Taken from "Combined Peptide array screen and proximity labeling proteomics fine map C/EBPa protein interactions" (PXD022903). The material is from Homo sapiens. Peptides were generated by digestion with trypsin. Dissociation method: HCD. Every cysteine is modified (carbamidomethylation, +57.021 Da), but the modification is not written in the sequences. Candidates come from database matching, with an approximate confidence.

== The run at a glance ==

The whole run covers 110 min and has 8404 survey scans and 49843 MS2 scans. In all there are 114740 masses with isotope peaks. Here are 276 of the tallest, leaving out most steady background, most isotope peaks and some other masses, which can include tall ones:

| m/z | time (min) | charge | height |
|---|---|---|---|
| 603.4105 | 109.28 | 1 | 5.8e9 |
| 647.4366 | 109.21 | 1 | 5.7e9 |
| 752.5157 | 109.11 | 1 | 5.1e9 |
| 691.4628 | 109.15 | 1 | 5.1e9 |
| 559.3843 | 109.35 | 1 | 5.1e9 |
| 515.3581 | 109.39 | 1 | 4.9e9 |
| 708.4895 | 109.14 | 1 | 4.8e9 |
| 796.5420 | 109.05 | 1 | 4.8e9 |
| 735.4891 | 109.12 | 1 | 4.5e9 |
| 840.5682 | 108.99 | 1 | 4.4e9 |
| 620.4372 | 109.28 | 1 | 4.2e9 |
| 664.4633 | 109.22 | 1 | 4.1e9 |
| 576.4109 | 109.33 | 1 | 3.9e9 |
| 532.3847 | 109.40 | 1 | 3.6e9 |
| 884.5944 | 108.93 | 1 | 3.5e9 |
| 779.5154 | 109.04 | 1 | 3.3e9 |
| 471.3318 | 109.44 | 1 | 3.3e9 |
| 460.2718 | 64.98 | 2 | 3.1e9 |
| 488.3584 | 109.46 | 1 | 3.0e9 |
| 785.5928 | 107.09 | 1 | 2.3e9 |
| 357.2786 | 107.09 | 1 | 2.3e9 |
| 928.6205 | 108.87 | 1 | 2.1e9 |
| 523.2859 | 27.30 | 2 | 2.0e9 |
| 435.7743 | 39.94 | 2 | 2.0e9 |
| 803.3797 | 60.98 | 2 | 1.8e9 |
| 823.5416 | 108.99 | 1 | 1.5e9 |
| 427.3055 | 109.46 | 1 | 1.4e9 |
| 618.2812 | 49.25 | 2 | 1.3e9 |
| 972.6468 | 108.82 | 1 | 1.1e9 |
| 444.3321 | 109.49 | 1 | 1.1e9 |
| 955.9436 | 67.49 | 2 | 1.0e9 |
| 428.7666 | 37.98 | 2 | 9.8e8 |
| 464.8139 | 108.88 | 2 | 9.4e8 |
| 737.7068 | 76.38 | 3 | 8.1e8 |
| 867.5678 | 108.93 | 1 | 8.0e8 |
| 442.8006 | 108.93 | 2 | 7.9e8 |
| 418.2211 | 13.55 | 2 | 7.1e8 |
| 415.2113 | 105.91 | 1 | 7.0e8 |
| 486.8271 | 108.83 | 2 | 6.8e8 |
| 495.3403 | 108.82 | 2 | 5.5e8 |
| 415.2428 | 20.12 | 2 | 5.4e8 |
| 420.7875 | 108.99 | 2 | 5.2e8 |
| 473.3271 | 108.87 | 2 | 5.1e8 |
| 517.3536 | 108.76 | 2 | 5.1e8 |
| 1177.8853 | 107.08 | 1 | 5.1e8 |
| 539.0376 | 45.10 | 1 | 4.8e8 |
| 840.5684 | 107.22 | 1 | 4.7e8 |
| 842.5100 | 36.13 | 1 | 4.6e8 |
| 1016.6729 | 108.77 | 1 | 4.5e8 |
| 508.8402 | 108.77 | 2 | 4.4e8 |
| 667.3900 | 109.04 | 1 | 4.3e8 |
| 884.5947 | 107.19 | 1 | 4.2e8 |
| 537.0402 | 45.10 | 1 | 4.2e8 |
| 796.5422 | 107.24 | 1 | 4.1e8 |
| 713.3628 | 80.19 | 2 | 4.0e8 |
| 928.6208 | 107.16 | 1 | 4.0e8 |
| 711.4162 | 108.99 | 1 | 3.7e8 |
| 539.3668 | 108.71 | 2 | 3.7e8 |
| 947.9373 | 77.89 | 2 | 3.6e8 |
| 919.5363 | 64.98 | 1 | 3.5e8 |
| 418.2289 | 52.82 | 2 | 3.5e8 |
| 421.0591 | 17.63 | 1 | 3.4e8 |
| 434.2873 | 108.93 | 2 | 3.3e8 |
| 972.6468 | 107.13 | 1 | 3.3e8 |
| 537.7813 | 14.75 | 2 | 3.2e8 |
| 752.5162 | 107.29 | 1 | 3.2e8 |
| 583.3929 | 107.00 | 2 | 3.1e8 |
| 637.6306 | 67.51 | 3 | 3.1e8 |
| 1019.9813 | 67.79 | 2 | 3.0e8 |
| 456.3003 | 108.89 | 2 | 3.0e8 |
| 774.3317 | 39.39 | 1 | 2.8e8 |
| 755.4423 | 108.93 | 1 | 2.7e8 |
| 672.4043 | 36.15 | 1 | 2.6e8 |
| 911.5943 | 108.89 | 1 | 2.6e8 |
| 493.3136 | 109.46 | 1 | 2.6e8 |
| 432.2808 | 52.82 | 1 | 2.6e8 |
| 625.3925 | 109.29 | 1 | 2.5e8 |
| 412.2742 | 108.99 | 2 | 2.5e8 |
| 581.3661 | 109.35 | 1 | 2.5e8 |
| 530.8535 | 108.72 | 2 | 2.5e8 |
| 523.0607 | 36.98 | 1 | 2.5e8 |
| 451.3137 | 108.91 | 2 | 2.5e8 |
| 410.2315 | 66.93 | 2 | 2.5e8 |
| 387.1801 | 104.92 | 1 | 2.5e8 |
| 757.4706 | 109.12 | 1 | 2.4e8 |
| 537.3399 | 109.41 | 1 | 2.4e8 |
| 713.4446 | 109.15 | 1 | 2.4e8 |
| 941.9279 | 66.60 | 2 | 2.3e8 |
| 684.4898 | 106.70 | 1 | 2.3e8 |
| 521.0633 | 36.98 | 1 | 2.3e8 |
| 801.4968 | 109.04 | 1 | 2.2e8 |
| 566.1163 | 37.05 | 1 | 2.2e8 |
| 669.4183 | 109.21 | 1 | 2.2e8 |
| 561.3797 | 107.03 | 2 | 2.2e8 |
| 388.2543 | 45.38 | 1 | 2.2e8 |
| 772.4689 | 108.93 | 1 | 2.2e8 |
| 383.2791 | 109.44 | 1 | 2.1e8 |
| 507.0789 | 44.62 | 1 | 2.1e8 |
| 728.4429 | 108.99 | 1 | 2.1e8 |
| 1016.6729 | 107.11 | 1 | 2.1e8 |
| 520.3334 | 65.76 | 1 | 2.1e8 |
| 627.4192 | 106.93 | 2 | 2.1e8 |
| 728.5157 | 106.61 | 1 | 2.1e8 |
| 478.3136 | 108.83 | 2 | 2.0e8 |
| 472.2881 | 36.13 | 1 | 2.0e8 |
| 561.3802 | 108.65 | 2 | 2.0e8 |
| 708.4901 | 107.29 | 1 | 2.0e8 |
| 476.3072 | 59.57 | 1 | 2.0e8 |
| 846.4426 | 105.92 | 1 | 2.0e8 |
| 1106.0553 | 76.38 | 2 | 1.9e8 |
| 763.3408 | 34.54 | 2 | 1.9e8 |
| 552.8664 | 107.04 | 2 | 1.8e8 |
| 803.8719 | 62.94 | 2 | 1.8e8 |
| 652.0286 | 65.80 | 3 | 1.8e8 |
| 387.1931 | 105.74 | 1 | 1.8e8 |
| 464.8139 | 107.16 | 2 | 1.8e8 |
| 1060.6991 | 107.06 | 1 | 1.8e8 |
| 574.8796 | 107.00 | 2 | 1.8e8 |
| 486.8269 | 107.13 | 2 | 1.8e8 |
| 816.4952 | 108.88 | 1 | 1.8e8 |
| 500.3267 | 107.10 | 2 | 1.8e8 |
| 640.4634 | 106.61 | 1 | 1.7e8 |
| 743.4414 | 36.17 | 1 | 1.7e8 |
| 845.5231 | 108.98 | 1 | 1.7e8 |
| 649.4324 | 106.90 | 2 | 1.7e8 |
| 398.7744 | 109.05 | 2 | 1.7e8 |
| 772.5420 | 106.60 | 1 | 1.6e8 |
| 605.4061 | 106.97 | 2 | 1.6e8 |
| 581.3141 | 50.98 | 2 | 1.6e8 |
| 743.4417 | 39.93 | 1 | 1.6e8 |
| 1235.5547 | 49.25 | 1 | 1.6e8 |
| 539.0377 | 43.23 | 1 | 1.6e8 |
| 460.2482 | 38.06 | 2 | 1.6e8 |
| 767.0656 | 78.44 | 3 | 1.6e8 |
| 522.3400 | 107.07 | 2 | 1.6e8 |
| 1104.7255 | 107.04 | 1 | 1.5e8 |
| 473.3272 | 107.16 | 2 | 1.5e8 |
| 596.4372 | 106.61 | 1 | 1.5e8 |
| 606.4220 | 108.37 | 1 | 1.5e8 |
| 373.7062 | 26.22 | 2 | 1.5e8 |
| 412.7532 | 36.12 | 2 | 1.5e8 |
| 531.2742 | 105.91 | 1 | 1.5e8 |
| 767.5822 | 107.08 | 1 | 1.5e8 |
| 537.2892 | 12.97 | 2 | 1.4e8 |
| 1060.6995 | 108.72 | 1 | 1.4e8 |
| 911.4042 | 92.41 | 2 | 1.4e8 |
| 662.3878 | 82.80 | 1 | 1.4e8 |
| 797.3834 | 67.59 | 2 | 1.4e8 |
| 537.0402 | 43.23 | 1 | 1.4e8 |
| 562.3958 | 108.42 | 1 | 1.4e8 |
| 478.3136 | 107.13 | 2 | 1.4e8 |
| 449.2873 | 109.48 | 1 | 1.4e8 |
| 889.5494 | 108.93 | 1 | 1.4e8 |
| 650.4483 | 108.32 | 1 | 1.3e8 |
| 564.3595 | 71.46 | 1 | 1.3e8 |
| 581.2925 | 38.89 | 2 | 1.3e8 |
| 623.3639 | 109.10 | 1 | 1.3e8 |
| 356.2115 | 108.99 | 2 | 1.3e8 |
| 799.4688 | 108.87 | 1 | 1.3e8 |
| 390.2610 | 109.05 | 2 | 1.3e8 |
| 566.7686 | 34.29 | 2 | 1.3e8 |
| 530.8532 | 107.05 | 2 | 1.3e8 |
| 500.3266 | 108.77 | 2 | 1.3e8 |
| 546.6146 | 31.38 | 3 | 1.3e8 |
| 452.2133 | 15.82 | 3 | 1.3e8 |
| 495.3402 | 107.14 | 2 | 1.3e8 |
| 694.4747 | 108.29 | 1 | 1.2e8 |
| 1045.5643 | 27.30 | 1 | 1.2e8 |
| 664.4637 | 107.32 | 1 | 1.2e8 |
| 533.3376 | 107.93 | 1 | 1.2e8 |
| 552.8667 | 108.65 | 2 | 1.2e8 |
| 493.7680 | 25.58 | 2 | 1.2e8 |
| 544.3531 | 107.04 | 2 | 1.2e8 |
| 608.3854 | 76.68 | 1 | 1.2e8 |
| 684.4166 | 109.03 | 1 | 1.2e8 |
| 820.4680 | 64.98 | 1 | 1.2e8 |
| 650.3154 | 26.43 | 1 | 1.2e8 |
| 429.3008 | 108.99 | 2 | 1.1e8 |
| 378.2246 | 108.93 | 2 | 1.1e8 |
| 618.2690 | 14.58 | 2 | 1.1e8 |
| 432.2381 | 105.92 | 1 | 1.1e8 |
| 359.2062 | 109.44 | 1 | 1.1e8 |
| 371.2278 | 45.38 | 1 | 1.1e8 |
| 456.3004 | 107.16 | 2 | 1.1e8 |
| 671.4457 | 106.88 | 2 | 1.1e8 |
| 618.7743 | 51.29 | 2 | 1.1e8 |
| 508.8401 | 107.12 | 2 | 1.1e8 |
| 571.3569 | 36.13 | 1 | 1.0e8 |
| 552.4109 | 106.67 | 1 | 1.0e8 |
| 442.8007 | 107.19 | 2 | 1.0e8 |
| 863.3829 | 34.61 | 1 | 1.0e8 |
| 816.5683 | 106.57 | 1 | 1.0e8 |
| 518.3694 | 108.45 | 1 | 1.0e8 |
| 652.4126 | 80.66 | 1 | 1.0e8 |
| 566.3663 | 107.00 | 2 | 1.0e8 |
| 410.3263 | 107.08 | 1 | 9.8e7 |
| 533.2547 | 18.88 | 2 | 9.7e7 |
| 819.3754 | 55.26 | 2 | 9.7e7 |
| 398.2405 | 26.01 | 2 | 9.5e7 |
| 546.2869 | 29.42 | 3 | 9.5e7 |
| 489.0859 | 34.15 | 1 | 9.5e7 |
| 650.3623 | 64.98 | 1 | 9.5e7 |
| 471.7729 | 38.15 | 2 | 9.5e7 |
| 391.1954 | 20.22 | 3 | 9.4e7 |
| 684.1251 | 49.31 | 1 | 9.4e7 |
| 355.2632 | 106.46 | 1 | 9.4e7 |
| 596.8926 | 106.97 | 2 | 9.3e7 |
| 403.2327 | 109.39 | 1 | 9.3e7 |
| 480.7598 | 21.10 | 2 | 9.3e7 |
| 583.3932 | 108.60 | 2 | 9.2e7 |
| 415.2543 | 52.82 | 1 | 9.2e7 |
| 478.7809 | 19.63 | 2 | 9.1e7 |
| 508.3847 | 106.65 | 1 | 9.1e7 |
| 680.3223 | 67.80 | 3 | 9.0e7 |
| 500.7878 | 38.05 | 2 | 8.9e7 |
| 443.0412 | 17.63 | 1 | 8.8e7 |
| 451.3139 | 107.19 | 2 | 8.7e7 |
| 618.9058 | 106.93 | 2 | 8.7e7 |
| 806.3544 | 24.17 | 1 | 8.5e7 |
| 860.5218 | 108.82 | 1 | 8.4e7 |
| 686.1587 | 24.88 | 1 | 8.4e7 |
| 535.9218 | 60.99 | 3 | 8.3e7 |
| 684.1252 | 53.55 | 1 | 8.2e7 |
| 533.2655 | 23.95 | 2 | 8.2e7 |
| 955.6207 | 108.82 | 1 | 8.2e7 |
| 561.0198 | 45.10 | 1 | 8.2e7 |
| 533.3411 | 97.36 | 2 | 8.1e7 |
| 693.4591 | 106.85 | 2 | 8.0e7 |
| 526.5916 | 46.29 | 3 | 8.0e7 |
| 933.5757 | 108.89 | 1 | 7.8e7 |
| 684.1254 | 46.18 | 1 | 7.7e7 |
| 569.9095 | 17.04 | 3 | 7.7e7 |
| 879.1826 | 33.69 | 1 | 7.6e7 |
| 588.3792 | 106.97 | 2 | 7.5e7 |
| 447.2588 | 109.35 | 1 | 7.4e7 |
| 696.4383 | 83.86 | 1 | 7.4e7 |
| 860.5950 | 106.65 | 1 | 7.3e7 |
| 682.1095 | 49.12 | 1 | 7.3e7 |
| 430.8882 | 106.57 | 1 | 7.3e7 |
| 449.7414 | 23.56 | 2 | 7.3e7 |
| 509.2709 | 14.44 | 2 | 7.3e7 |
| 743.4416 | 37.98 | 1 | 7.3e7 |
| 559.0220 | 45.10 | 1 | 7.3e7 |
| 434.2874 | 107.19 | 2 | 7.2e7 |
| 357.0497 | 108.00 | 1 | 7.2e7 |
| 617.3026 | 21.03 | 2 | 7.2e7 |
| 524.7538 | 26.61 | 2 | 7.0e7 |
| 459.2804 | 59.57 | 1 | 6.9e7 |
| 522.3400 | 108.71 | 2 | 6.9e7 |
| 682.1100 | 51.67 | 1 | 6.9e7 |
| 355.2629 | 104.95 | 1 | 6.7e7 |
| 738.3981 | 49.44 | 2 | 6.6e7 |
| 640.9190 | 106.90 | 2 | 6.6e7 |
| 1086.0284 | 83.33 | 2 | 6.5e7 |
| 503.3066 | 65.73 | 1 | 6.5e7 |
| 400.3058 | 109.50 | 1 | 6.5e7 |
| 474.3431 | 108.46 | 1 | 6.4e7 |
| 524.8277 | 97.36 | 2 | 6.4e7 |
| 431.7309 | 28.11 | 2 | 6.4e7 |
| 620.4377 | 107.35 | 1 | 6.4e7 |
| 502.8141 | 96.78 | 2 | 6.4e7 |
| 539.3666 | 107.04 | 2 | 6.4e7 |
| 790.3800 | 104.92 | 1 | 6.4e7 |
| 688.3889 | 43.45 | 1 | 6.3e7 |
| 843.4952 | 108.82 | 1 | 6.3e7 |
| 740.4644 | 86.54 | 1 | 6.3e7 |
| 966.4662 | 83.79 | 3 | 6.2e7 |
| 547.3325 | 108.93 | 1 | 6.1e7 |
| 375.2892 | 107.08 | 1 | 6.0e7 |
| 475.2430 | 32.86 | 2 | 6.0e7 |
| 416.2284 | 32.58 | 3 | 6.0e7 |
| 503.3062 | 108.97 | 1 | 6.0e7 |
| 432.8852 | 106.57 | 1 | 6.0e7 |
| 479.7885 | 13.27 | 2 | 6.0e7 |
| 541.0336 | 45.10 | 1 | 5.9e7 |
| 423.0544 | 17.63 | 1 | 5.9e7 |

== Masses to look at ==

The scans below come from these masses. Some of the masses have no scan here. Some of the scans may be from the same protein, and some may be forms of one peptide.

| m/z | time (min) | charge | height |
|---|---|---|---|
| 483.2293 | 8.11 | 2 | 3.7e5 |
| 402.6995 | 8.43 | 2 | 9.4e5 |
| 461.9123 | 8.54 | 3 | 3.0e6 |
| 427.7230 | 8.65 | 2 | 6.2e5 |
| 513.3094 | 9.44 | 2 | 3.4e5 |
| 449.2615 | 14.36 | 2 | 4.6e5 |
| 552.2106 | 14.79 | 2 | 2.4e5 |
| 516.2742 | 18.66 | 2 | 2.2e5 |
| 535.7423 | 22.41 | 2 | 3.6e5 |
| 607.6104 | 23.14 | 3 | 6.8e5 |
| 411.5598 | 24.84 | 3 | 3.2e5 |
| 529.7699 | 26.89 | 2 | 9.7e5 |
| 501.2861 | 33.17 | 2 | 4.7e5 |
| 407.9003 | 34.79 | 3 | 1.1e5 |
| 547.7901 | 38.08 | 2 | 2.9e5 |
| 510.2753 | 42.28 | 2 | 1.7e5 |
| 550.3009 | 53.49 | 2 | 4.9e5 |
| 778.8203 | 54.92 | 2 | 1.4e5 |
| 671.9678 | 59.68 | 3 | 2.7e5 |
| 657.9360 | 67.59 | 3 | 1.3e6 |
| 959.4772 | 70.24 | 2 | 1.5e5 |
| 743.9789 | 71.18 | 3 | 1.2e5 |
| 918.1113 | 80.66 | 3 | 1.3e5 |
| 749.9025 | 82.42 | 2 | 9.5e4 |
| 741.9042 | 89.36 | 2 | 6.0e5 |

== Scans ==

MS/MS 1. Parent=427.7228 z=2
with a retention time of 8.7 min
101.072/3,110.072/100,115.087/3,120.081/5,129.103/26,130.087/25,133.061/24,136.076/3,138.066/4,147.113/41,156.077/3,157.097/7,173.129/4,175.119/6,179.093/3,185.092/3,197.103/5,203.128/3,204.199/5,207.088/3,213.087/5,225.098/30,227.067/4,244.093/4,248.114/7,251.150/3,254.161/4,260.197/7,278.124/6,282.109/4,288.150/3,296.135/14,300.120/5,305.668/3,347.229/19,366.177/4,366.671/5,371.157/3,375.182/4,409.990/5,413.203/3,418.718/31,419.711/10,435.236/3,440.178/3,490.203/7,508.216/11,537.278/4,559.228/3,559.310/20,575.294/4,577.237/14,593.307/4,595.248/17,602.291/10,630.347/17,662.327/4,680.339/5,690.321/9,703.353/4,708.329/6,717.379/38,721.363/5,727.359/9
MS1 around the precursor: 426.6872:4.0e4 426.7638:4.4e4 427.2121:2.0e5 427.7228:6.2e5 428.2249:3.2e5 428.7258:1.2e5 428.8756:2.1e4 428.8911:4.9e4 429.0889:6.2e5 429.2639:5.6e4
Rank 1: HSAPDSLK
Chance of being right: 99%
Labelled peaks: 110.072 immonium H, 129.103 y1-H2O, 130.087 y1-NH3, 147.113 y1, 185.092 internal PD-CO, 197.103 a2, 207.088 b2-H2O, 213.087 internal PD, 225.098 b2, 260.197 y2, 278.124 b3-H2O, 282.109 internal PDS-H2O, 296.135 b3, 300.120 internal PDS, 347.229 y3, 371.157 internal SAPD, 375.182 b4-H2O, 413.203 internal PDSL, 418.718 parent-H2O(2+), 490.203 b5-H2O, 508.216 b5, 559.310 y5, 577.237 b6-H2O, 595.248 b6, 630.347 y6, 680.339 a7, 690.321 b7-H2O, 708.329 b7, 717.379 y7

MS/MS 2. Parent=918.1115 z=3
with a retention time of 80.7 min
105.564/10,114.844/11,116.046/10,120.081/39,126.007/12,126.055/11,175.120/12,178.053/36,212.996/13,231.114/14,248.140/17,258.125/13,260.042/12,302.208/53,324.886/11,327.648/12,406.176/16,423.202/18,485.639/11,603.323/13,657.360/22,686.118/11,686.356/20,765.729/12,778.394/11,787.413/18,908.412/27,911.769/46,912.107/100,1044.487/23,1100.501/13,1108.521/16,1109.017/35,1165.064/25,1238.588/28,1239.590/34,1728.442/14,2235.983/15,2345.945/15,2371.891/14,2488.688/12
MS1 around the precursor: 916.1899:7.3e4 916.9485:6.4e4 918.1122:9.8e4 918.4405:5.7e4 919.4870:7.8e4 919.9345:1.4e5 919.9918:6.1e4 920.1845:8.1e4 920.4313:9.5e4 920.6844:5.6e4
Rank 1: QFFLQCLNLRPSAAGDSCPGTQAGR isolated at M+1
Chance of being right: 90%
Labelled peaks: 120.081 immonium F, 175.120 y1, 248.140 a2, 258.125 b2-H2O, 406.176 b3-NH3, 423.202 b3, 686.356 y7, 911.769 parent-H2O(3+), 912.107 parent-NH3(3+), 1044.487 y20(2+), 1108.521 y21(2+), 1109.017 y21(2+)+i, 1165.064 y22(2+), 1238.588 y23(2+)

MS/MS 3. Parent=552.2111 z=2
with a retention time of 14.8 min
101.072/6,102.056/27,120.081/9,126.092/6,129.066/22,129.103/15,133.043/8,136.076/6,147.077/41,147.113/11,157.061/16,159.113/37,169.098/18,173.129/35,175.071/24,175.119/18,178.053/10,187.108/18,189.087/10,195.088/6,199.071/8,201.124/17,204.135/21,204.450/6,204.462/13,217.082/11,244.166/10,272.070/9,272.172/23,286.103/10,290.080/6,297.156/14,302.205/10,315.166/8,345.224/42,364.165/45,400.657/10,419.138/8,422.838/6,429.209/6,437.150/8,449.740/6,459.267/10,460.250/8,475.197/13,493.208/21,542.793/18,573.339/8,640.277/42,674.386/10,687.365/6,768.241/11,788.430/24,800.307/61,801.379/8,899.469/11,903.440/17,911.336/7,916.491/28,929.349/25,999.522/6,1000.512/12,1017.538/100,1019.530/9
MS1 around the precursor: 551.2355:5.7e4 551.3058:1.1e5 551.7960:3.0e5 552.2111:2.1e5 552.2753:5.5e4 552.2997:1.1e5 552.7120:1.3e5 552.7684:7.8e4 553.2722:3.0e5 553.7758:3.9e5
Rank 1: SSECFECGK
Chance of being right: 99%
Labelled peaks: 102.056 immonium E, 120.081 immonium F, 129.103 y1-H2O, 133.043 immonium C(cam), 147.077 a2, 147.113 y1, 157.061 b2-H2O, 175.071 b2, 187.108 y2-NH3, 204.135 y2, 286.103 b3-H2O, 364.165 y3, 400.657 y6(2+), 419.138 internal ECF-H2O, 437.150 internal ECF, 475.197 y4-H2O, 493.208 y4, 640.277 y5, 800.307 y6, 911.336 y7-H2O, 929.349 y7

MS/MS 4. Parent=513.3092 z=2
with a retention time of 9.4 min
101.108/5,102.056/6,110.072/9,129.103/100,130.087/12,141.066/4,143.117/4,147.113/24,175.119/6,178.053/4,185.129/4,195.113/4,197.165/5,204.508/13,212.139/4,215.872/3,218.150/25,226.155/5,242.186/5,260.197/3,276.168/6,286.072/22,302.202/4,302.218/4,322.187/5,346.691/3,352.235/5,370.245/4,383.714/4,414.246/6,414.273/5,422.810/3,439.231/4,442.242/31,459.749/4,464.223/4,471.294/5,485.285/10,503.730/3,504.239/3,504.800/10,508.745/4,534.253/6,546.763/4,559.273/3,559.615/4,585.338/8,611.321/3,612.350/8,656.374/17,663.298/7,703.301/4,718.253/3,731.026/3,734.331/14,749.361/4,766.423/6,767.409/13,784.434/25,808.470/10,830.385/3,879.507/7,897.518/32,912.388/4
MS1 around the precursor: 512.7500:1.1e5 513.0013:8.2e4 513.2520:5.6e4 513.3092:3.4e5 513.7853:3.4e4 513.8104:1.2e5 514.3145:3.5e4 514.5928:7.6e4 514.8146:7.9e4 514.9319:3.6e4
Rank 1: KLQANGPVAK
Chance of being right: 99%
Labelled peaks: 101.108 a1, 129.103 y1-H2O, 130.087 y1-NH3, 147.113 y1, 218.150 y2, 242.186 b2, 346.691 b7-NH3(2+), 352.235 b3-H2O, 370.245 b3, 414.273 y4, 471.294 y5, 504.800 parent-NH3(2+), 585.338 y6, 612.350 b6, 656.374 y7, 767.409 y8-NH3, 784.434 y8, 808.470 b8, 879.507 b9, 897.518 y9

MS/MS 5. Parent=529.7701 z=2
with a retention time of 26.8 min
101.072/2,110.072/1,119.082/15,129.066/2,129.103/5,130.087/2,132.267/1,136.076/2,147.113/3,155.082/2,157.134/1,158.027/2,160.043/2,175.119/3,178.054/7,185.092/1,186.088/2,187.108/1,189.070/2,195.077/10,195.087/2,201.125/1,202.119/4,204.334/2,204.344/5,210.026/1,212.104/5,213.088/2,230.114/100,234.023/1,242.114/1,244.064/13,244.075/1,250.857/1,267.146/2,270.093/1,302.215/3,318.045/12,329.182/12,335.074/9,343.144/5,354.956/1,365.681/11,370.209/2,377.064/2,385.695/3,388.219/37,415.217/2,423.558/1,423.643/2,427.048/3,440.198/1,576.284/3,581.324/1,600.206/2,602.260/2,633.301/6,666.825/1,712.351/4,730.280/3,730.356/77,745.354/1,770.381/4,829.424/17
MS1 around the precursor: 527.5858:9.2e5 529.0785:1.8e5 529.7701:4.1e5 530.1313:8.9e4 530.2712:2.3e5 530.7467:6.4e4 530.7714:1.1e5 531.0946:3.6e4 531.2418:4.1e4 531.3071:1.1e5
Rank 1: TQVPGGMPGSK
Chance of being right: 99%
Labelled peaks: 101.072 immonium Q, 129.103 y1-H2O, 130.087 y1-NH3, 147.113 y1, 155.082 internal PG, 189.070 internal GM, 202.119 a2, 212.104 b2-H2O, 213.088 b2-NH3, 230.114 b2, 242.114 internal PGS, 329.182 b3, 343.144 internal PGGM, 365.681 y8(2+), 370.209 y4-H2O, 388.219 y4, 415.217 y9(2+), 440.198 internal PGGMP, 576.284 y6, 633.301 y7, 712.351 y8-H2O, 730.356 y8, 829.424 y9

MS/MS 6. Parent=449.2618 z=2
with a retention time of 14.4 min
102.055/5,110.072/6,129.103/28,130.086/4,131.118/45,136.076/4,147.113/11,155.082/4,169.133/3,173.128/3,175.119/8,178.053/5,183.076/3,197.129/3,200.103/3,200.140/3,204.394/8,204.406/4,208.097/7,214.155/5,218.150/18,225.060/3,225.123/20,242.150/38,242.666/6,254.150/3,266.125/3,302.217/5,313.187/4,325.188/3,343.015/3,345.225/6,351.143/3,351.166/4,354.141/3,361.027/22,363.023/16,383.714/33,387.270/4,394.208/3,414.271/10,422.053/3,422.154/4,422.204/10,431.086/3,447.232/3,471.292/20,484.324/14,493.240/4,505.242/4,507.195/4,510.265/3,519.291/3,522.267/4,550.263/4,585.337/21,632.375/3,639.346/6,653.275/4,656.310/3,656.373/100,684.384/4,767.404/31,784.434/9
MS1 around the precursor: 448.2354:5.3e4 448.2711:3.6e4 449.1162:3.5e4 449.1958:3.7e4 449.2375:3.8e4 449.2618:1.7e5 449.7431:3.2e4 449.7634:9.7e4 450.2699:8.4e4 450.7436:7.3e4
Relative to scan 4, the neutral mass is about 128.09 Da lighter. Recurring here: that scan's y1, y2, y4, y5, y6, y7 and y8. Moved by the same mass: scan 4's b3 to 242.150 (b2 here).
Rank 1: LQANGPVAK
Chance of being right: 99%
Labelled peaks: 129.103 y1-H2O, 130.086 y1-NH3, 147.113 y1, 155.082 internal GP, 169.133 internal PV-CO, 197.129 internal PV, 200.103 internal QA, 200.140 y2-H2O, 214.155 a2, 218.150 y2, 225.123 b2-NH3, 242.150 b2, 254.150 internal GPV, 313.187 b3, 325.188 internal GPVA, 414.271 y4, 471.292 y5, 585.337 y6, 639.346 y7-NH3, 656.373 y7, 767.404 y8-NH3, 784.434 y8

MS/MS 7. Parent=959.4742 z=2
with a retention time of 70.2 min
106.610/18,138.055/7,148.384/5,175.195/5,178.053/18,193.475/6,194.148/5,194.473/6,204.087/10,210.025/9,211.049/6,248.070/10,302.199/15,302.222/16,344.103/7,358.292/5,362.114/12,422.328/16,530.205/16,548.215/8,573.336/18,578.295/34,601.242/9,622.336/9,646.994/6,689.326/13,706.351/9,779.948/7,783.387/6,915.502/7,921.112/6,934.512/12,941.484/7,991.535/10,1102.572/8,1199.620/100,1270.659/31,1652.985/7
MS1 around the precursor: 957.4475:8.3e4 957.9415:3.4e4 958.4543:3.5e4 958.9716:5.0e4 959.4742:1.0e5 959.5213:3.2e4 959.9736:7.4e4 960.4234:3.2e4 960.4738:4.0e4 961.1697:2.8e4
Rank 1: VSCNSVAPPWIQPNGYK isolated at M+1
Chance of being right: 90%
Labelled peaks: 248.070 internal SC, 344.103 internal SCN-H2O, 362.114 internal SCN, 530.205 b5-H2O, 548.215 b5, 578.295 y5, 622.336 internal PPWIQ, 689.326 y6-NH3, 706.351 y6, 1102.572 y9, 1199.620 y10, 1270.659 y11

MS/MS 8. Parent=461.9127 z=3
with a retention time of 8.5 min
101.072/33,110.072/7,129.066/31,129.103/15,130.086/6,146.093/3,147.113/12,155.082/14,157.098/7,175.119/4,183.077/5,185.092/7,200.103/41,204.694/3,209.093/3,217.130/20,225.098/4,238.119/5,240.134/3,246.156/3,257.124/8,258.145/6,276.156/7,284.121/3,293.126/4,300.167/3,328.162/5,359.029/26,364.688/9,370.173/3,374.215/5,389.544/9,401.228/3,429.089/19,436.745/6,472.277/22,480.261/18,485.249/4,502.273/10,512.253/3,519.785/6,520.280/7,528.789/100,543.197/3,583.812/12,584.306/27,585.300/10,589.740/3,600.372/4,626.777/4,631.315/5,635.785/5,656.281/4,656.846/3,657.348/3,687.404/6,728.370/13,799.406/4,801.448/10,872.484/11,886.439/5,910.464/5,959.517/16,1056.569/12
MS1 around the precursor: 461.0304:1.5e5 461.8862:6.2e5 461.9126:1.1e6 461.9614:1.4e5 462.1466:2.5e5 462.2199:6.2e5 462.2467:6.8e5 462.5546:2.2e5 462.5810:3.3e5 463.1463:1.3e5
Rank 1: AGAQPSANSKPVEK
Chance of being right: 99%
Labelled peaks: 101.072 a2, 129.066 b2, 129.103 y1-H2O, 130.086 y1-NH3, 147.113 y1, 157.098 internal PS-CO, 185.092 internal PS, 200.103 b3, 257.124 internal GAQ, 258.145 y2-H2O, 276.156 y2, 300.167 a4, 328.162 b4, 370.173 internal PSAN, 401.228 y7(2+), 436.745 y8(2+), 472.277 y4, 480.261 y9(2+), 519.785 y10-H2O(2+), 520.280 y10-NH3(2+), 528.789 y10(2+), 583.812 y11-H2O(2+), 584.306 y11-NH3(2+), 585.300 internal PSANSK, 600.372 y5, 656.846 y13(2+), 657.348 y13(2+)+i, 687.404 y6, 801.448 y7, 872.484 y8, 959.517 y9, 1056.569 y10
Probably co-isolated: ICSHSAPEQQAR, charge 3, m/z 461.89; its peaks: 175.119 y1, 246.156 y2, 374.215 y3, 502.273 y4, 631.315 y5, 656.281 b6, 728.370 y6, 799.406 y7, 886.439 y8

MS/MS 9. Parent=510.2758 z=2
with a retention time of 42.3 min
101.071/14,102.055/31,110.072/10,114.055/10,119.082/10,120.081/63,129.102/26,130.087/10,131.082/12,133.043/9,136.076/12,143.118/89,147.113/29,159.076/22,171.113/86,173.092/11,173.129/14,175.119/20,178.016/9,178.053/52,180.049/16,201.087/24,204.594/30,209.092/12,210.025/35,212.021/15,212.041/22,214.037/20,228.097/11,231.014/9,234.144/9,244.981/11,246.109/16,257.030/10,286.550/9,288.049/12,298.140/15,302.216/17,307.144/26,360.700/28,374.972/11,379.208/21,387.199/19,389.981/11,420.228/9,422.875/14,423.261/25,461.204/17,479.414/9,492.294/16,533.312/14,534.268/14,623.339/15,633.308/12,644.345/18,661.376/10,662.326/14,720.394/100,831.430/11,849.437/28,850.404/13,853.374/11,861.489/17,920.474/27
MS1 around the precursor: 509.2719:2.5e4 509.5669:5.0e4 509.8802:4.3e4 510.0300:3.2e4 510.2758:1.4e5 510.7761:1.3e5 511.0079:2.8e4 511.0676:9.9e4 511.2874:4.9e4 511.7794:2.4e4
Rank 1: VAEPAEYLK
Chance of being right: 99%
Labelled peaks: 102.055 immonium E, 129.102 y1-H2O, 130.087 y1-NH3, 136.076 immonium Y, 143.118 a2, 147.113 y1, 171.113 b2, 298.140 internal AEP, 360.700 y6(2+), 423.261 y3, 461.204 internal PAEY, 623.339 y5, 720.394 y6, 831.430 y7-H2O, 849.437 y7, 920.474 y8

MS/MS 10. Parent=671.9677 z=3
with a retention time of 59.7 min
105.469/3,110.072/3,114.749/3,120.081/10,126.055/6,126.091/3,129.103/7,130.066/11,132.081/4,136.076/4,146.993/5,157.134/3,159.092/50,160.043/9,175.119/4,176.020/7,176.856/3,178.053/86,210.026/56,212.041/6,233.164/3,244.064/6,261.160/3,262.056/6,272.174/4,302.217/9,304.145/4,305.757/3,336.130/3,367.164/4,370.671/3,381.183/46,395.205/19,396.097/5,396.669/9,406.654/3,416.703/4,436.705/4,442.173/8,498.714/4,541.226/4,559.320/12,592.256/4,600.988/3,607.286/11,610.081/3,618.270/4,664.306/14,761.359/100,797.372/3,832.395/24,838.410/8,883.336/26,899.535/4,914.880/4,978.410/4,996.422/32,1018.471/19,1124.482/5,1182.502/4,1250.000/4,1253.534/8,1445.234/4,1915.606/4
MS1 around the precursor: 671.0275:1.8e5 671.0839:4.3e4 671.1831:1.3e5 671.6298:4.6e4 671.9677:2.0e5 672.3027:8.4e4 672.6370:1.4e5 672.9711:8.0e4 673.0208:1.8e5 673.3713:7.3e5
Rank 1: ESHSGGPCALWAPGPDGYR
Chance of being right: 99%
Labelled peaks: 110.072 immonium H, 136.076 immonium Y, 159.092 immonium W, 175.119 y1, 304.145 y5(2+), 336.130 b3-H2O, 367.164 internal PGPD, 381.183 y7(2+), 395.205 y3, 406.654 b8(2+), 416.703 y8(2+), 442.173 b9(2+), 498.714 b10(2+), 607.286 y5, 618.270 b12-H2O(2+), 664.306 y6, 761.359 y7, 832.395 y8, 883.336 b9, 978.410 b10-H2O, 996.422 b10, 1018.471 y9, 1182.502 b11, 1253.534 b12

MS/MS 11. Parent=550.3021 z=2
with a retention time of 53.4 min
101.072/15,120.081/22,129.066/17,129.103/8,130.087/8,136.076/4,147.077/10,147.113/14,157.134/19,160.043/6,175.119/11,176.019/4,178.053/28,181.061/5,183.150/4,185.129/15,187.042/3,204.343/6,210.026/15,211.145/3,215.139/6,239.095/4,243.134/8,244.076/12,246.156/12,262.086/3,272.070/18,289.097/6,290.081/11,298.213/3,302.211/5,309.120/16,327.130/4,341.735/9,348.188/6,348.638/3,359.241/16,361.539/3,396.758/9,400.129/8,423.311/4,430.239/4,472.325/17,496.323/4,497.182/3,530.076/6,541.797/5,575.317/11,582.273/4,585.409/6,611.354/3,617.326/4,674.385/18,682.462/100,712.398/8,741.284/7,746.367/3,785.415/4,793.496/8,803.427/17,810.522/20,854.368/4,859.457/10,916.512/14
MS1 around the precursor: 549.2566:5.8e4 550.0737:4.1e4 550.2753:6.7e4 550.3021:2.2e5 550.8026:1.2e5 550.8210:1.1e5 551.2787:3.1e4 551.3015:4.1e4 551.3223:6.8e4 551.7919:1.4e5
Rank 1: ECQPLLLAR
Chance of being right: 99%
Labelled peaks: 101.072 immonium Q, 175.119 y1, 246.156 y2, 262.086 a2, 272.070 b2-H2O, 290.081 b2, 298.213 internal LLA, 341.735 y6(2+), 359.241 y3, 400.129 b3-H2O, 472.325 y4, 497.182 b4-H2O, 585.409 y5, 682.462 y6, 793.496 y7-NH3, 810.522 y7

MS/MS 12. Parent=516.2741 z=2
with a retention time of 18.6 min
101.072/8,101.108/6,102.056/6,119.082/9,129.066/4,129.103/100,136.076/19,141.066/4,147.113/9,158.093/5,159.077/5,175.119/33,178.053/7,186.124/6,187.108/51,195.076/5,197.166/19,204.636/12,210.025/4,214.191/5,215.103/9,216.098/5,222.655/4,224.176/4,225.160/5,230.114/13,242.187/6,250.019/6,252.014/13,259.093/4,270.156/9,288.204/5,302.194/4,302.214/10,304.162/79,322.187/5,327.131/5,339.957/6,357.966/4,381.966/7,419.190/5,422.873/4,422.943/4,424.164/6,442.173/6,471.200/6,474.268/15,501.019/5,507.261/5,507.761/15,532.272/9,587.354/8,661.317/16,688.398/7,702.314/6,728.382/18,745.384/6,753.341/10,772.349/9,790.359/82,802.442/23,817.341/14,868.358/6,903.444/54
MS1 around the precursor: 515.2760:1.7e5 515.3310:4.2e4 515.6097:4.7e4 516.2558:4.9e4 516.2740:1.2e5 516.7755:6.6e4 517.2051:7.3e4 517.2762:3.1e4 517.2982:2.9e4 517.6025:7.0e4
Rank 1: KIEELDER
Chance of being right: 99%
Labelled peaks: 101.108 a1, 102.056 immonium E, 158.093 y1-NH3, 175.119 y1, 214.191 a2, 224.176 b2-H2O, 225.160 b2-NH3, 242.187 b2, 259.093 internal EE, 304.162 y2, 419.190 y3, 507.761 parent-NH3(2+), 532.272 y4, 661.317 y5, 728.382 b6, 772.349 y6-H2O, 790.359 y6, 903.444 y7

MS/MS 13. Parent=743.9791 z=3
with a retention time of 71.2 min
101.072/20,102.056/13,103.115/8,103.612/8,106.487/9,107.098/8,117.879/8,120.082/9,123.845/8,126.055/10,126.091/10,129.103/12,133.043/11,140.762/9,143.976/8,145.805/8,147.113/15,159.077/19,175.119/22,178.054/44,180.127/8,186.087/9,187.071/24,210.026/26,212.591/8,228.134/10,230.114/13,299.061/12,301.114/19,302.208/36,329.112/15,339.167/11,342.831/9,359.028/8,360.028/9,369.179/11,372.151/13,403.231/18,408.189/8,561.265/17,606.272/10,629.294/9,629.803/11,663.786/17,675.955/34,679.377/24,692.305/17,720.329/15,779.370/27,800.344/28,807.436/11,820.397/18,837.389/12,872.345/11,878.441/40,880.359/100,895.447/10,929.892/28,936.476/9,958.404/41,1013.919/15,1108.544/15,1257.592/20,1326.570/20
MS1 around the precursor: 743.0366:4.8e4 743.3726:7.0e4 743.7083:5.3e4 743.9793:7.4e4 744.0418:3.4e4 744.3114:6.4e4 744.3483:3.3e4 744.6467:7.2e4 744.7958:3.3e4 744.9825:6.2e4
Rank 1: ADQGVCCIDEFDKMAEADR
Chance of being right: 99%
Labelled peaks: 101.072 immonium Q, 102.056 immonium E, 120.082 immonium F, 133.043 immonium C(cam), 159.077 a2, 175.119 y1, 187.071 b2, 301.114 internal DQG, 372.151 b4, 561.265 y5, 606.272 y10(2+), 663.786 y11(2+), 692.305 y6, 720.329 y12(2+), 800.344 y13(2+), 820.397 y7, 880.359 y14(2+), 929.892 y15(2+), 958.404 y16(2+), 1013.919 y17-NH3(2+), 1326.570 y11

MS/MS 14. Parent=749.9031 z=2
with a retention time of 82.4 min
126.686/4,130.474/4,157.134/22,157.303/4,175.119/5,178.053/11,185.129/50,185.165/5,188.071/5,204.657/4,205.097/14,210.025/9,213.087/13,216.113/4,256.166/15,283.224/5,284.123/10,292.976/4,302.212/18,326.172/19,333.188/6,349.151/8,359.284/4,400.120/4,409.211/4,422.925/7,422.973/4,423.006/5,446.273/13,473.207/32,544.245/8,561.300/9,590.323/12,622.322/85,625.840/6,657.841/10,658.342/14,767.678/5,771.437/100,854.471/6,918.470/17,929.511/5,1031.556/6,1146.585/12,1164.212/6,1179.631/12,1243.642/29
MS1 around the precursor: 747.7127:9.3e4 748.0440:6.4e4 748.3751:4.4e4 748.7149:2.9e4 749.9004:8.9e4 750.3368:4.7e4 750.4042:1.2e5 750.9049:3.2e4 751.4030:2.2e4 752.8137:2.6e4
Rank 1: ALAPDLM[Oxidation]PLDLSAR
Chance of being right: 99%
Labelled peaks: 157.134 a2, 175.119 y1, 185.129 b2, 213.087 internal PD, 256.166 b3, 284.123 internal APD, 326.172 internal PDL, 333.188 y3, 446.273 y4, 473.207 internal PDLM[Oxidation], 561.300 y5, 590.323 y11-CH4SO(2+), 622.322 y11(2+), 625.840 y12-CH4SO(2+), 657.841 y12(2+), 658.342 y12(2+)+i, 771.437 y7, 854.471 y8-CH4SO, 918.470 y8, 1031.556 y9, 1146.585 y10, 1179.631 y11-CH4SO, 1243.642 y11

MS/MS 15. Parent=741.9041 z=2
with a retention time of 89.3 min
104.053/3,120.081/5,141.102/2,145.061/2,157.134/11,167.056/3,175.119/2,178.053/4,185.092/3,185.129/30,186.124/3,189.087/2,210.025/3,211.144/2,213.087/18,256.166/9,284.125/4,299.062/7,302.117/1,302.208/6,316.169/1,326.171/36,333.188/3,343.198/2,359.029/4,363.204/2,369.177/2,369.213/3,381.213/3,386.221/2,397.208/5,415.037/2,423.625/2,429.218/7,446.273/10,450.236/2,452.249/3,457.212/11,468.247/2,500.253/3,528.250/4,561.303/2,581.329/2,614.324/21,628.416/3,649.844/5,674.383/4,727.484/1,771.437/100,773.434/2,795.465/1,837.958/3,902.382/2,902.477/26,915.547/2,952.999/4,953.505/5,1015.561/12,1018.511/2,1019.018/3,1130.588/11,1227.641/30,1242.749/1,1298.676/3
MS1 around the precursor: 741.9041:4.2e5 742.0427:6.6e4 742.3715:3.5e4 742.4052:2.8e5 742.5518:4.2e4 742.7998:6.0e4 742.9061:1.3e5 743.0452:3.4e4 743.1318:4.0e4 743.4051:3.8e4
Relative to scan 14, the neutral mass is about 16.00 Da lighter. Shared peaks include that scan's b2, b3, y1, y3, y4, y5 and y7. Moved by the same mass, divided by the ion's charge: that scan's y8 to 902.477, y9 to 1015.561, y10 to 1130.588, y11 to 1227.641, y11(2+) to 614.324.
Rank 1: ALAPDLMPLDLSAR
Chance of being right: 99%
Labelled peaks: 104.053 immonium M, 157.134 a2, 175.119 y1, 185.092 internal PD-CO, 185.129 b2, 211.144 internal PL, 213.087 internal PD, 256.166 b3, 284.125 internal APD, 326.171 internal PDL, 333.188 y3, 386.221 y7(2+), 397.208 internal LAPD, 446.273 y4, 450.236 b5-H2O, 457.212 internal PDLM, 468.247 b5, 561.303 y5, 581.329 b6, 614.324 y11(2+), 649.844 y12(2+), 674.383 y6, 771.437 y7, 902.477 y8, 1015.561 y9, 1130.588 y10, 1227.641 y11, 1298.676 y12

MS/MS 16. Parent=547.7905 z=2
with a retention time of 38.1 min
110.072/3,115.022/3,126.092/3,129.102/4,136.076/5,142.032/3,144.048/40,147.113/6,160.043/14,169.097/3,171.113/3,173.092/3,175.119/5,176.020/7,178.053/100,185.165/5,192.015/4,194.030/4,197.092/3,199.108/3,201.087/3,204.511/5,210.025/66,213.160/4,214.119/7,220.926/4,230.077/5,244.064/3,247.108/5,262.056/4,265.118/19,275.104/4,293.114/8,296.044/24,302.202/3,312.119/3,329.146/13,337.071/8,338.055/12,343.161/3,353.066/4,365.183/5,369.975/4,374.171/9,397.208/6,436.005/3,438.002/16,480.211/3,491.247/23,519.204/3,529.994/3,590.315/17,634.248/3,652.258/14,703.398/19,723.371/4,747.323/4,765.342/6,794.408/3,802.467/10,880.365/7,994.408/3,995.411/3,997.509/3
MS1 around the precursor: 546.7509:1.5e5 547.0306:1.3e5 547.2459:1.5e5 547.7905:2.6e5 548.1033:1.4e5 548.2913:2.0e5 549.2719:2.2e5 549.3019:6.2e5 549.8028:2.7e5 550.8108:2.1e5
Rank 1: EYVLVSQEK
Chance of being right: 99%
Labelled peaks: 129.102 y1-H2O, 136.076 immonium Y, 147.113 y1, 265.118 a2, 275.104 b2-H2O, 293.114 b2, 374.171 b3-H2O, 491.247 y4, 590.315 y5, 703.398 y6, 802.467 y7

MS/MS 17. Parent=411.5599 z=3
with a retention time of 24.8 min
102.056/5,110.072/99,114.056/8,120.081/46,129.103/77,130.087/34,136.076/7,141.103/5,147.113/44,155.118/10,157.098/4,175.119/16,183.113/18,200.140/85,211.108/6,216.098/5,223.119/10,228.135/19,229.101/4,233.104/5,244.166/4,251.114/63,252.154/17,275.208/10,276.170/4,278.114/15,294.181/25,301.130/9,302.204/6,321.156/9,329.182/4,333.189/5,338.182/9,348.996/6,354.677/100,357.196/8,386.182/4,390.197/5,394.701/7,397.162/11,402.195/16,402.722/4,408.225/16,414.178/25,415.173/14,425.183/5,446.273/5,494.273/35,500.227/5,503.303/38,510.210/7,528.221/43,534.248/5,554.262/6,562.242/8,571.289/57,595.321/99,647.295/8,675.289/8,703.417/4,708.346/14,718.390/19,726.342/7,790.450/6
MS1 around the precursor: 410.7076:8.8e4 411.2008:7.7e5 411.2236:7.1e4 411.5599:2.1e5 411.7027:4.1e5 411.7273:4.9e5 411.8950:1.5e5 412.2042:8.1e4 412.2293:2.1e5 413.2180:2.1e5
Rank 1: NLTNSSIPMKK
Chance of being right: 99%
Labelled peaks: 129.103 y1-H2O, 130.087 y1-NH3, 147.113 y1, 200.140 a2, 211.108 b2-NH3, 228.135 b2, 252.154 y4(2+), 275.208 y2, 329.182 b3, 357.196 internal PMK, 402.195 internal NSSI, 494.273 y9-H2O(2+), 503.303 y4, 703.417 y6, 790.450 y7

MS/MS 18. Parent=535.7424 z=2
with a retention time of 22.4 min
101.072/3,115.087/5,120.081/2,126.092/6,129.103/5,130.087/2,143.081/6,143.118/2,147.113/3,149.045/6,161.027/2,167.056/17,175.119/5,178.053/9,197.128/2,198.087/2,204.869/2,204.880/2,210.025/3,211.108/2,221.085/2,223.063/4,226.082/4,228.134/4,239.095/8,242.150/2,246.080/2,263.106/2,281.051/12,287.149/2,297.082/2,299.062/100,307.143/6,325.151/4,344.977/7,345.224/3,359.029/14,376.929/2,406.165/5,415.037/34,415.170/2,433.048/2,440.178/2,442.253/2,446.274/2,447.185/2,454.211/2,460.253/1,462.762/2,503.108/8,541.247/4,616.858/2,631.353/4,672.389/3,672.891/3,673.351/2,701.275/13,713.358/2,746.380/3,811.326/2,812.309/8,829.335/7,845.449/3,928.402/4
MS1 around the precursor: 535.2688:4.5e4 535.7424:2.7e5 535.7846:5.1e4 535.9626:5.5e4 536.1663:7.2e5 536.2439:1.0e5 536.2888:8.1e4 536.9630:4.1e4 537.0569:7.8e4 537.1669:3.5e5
Rank 1: AAVQCSFCK
Chance of being right: 99%
Labelled peaks: 101.072 immonium Q, 115.087 a2, 120.081 immonium F, 129.103 y1-H2O, 130.087 y1-NH3, 143.081 b2, 147.113 y1, 242.150 b3, 307.143 y2, 406.165 y6-H2O(2+), 415.170 y6(2+), 454.211 y3, 541.247 y4, 701.275 y5, 811.326 y6-H2O, 812.309 y6-NH3, 829.335 y6, 928.402 y7

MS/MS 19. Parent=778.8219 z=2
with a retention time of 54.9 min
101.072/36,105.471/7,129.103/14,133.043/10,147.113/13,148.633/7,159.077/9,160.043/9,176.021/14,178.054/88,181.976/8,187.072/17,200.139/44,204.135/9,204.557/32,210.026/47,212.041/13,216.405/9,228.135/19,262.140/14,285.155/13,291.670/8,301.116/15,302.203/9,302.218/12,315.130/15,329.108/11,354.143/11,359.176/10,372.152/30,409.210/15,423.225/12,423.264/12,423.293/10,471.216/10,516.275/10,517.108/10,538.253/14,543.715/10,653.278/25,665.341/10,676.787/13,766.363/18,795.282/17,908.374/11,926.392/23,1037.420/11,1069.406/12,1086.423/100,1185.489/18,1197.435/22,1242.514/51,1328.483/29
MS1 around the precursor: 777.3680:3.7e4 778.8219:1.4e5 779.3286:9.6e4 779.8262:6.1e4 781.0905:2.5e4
Against scan 13, the neutral mass is about 673.29 Da lighter. The peaks in common include scan 13's b2 and b4. Moved by the same mass, divided by the ion's charge: scan 13's y7 to 147.113 (y1 here), y11 to 653.278 (y5 here), y14(2+) to 543.715 (y8(2+) here).
Rank 1: ADQGVCCIDEFDK
Chance of being right: 99%
Labelled peaks: 101.072 immonium Q, 129.103 y1-H2O, 133.043 immonium C(cam), 147.113 y1, 159.077 a2, 187.072 b2, 262.140 y2, 285.155 internal QGV, 301.116 internal DQG, 315.130 b3, 354.143 b4-H2O, 372.152 b4, 409.210 y3, 471.216 b5, 538.253 y4, 543.715 y8(2+), 653.278 y5, 676.787 y11-H2O(2+), 766.363 y6, 908.374 y7-H2O, 926.392 y7, 1069.406 y8-NH3, 1086.423 y8, 1185.489 y9, 1242.514 y10

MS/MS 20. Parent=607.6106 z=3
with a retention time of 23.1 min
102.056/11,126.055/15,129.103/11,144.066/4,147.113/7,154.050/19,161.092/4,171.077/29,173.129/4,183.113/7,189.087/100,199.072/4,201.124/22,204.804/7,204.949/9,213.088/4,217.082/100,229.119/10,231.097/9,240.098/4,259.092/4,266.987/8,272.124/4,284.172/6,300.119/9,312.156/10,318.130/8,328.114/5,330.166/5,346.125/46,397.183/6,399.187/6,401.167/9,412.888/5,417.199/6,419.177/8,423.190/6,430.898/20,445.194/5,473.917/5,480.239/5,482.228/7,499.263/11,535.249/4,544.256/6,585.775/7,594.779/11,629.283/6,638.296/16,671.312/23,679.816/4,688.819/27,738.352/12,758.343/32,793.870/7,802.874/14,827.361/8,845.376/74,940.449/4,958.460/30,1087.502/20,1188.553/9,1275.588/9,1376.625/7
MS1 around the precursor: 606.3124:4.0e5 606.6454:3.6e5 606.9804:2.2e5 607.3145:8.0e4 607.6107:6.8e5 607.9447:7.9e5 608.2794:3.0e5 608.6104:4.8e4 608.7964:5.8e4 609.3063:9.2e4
Rank 1: SEEVTSTELSSGDQSHK
Chance of being right: 99%
Labelled peaks: 102.056 immonium E, 129.103 y1-H2O, 147.113 y1, 173.129 internal VT-CO, 183.113 internal VT-H2O, 189.087 a2, 199.072 b2-H2O, 201.124 internal VT, 213.088 internal TE-H2O, 217.082 b2, 229.119 internal EV, 231.097 internal TE, 259.092 internal EE, 284.172 y2, 312.156 internal EVT-H2O, 318.130 a3, 328.114 b3-H2O, 330.166 internal EVT, 346.125 b3, 417.199 a4, 419.177 internal TSTE, 423.190 y8(2+), 445.194 b4, 499.263 y4, 535.249 y10-H2O(2+), 544.256 y10(2+), 585.775 y11-H2O(2+), 594.779 y11(2+), 638.296 y12(2+), 671.312 y6, 679.816 y13-H2O(2+), 688.819 y13(2+), 738.352 y14(2+), 758.343 y7, 793.870 y15-H2O(2+), 802.874 y15(2+), 827.361 y8-H2O, 845.376 y8, 940.449 y9-H2O, 958.460 y9, 1087.502 y10, 1188.553 y11, 1275.588 y12, 1376.625 y13

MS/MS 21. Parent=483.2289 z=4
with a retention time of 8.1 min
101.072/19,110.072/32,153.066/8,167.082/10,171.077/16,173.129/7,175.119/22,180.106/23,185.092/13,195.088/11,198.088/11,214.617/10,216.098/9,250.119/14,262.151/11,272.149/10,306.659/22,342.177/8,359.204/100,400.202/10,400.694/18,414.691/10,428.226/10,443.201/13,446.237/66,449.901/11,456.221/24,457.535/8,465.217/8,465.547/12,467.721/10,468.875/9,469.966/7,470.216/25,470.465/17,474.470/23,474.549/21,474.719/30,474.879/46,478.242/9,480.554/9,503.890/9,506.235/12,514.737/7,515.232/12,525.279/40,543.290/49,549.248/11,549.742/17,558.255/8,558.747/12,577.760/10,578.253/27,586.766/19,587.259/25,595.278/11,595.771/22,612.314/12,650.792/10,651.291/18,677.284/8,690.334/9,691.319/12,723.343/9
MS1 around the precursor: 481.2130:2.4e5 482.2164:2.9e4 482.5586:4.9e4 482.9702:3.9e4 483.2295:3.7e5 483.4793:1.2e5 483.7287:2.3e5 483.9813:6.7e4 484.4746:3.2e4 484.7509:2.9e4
Rank 1: not identified

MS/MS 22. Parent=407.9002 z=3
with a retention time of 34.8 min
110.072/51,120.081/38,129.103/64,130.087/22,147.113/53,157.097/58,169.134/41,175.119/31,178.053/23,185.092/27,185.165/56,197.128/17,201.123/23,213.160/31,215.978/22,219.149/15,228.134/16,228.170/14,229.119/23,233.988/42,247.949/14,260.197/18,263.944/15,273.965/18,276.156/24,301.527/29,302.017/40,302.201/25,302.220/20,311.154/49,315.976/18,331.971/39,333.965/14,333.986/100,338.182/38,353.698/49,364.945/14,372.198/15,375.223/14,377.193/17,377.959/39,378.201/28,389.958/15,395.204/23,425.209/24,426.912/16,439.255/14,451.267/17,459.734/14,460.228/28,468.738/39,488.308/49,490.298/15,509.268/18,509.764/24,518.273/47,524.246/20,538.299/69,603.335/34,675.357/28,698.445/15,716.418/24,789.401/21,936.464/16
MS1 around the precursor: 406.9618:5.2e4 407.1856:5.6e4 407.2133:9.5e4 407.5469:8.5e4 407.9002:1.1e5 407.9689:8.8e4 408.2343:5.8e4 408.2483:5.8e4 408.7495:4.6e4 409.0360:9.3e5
Rank 1: HKEEPIDIIK
Chance of being right: 99%
Labelled peaks: 110.072 immonium H, 129.103 y1-H2O, 130.087 y1-NH3, 147.113 y1, 260.197 y2, 311.154 b5(2+), 377.193 b3-H2O, 395.204 b3, 425.209 b7(2+), 439.255 internal PIDI, 488.308 y4, 524.246 b4, 698.445 y6

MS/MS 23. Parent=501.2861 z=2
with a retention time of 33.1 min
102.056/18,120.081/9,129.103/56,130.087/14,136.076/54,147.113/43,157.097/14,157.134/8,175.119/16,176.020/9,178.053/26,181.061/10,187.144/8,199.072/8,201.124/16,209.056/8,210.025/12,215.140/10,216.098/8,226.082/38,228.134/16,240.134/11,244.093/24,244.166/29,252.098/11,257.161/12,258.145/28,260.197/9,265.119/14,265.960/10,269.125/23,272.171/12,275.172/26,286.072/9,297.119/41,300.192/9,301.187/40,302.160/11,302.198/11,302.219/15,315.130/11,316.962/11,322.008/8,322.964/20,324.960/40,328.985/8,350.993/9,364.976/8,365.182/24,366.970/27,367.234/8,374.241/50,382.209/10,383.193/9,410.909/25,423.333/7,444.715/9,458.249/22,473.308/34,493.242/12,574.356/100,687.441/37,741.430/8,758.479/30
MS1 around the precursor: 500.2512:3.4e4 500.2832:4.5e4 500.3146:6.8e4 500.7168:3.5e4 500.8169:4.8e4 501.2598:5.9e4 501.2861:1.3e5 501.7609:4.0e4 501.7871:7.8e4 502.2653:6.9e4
Rank 1: ENALTVVQK
Chance of being right: 99%
Labelled peaks: 102.056 a1, 129.103 y1-H2O, 130.087 y1-NH3, 147.113 y1, 216.098 a2, 226.082 b2-H2O, 244.093 b2, 257.161 y2-H2O, 258.145 y2-NH3, 275.172 y2, 297.119 b3-H2O, 300.192 internal TVV, 315.130 b3, 374.241 y3, 473.308 y4, 574.356 y5, 687.441 y6, 758.479 y7

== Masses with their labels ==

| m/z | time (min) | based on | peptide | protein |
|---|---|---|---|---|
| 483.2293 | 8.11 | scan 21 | not assigned | - |
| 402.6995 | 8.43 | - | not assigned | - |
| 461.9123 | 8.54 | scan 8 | AGAQPSANSKPVEK | ZNF516 |
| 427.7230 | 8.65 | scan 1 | HSAPDSLK | ZNF516 |
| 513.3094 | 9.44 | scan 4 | KLQANGPVAK | NOLC1 |
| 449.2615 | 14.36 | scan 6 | LQANGPVAK | NOLC1 |
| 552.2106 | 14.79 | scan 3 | SSECFECGK | ZNF516 |
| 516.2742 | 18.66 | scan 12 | KIEELDER | NPAT |
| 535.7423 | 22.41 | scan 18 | AAVQCSFCK | ZNF516 |
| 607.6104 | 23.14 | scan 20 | SEEVTSTELSSGDQSHK | ZNF516 |
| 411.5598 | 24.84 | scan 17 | NLTNSSIPMKK | NPAT |
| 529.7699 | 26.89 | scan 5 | TQVPGGMPGSK | ZNF516 |
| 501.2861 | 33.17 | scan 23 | ENALTVVQK | LCOR |
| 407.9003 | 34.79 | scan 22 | HKEEPIDIIK | NPAT |
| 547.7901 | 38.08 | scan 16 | EYVLVSQEK | ZNF516 |
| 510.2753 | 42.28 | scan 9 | VAEPAEYLK | ZNF516 |
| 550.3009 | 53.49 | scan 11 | ECQPLLLAR | ZNF516 |
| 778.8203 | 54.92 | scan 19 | ADQGVCCIDEFDK | MCM7 |
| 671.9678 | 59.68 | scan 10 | ESHSGGPCALWAPGPDGYR | ZNF516 |
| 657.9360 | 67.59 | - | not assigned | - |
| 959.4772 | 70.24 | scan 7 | VSCNSVAPPWIQPNGYK isolated at M+1 | ZNF516 |
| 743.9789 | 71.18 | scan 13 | ADQGVCCIDEFDKMAEADR | MCM7 |
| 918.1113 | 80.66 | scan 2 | QFFLQCLNLRPSAAGDSCPGTQAGR isolated at M+1 | ZNF516 |
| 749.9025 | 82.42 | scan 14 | ALAPDLM[Oxidation]PLDLSAR | ZNF516 |
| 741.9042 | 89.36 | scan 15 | ALAPDLMPLDLSAR | ZNF516 |

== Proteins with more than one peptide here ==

- Scans 1, 2, 3, 5, 7, 8, 9, 10, 11, 14, 15, 16, 18 and 20: 13 peptides of Zinc finger protein 516 (ZNF516, Q92618). These scans cover residues 172-180, 381-405, 427-435, 455-463, 514-522, 613-629, 725-738, 785-801, 826-834, 838-848, 868-886, 939-952 and 968-975 of its 1163 residues.
- Scans 4 and 6: 2 peptides of Nucleolar and coiled-body phosphoprotein 1 (NOLC1, Q14978). These scans cover residues 67-76 of its 699 residues.
- Scans 12, 17 and 22: 3 peptides of Protein NPAT (NPAT, Q14207). These scans cover residues 1279-1288, 1371-1378 and 1388-1398 of its 1427 residues.
- Scans 13 and 19: 2 peptides of DNA replication licensing factor MCM7 (MCM7, P33993). These scans cover residues 437-455 of its 719 residues.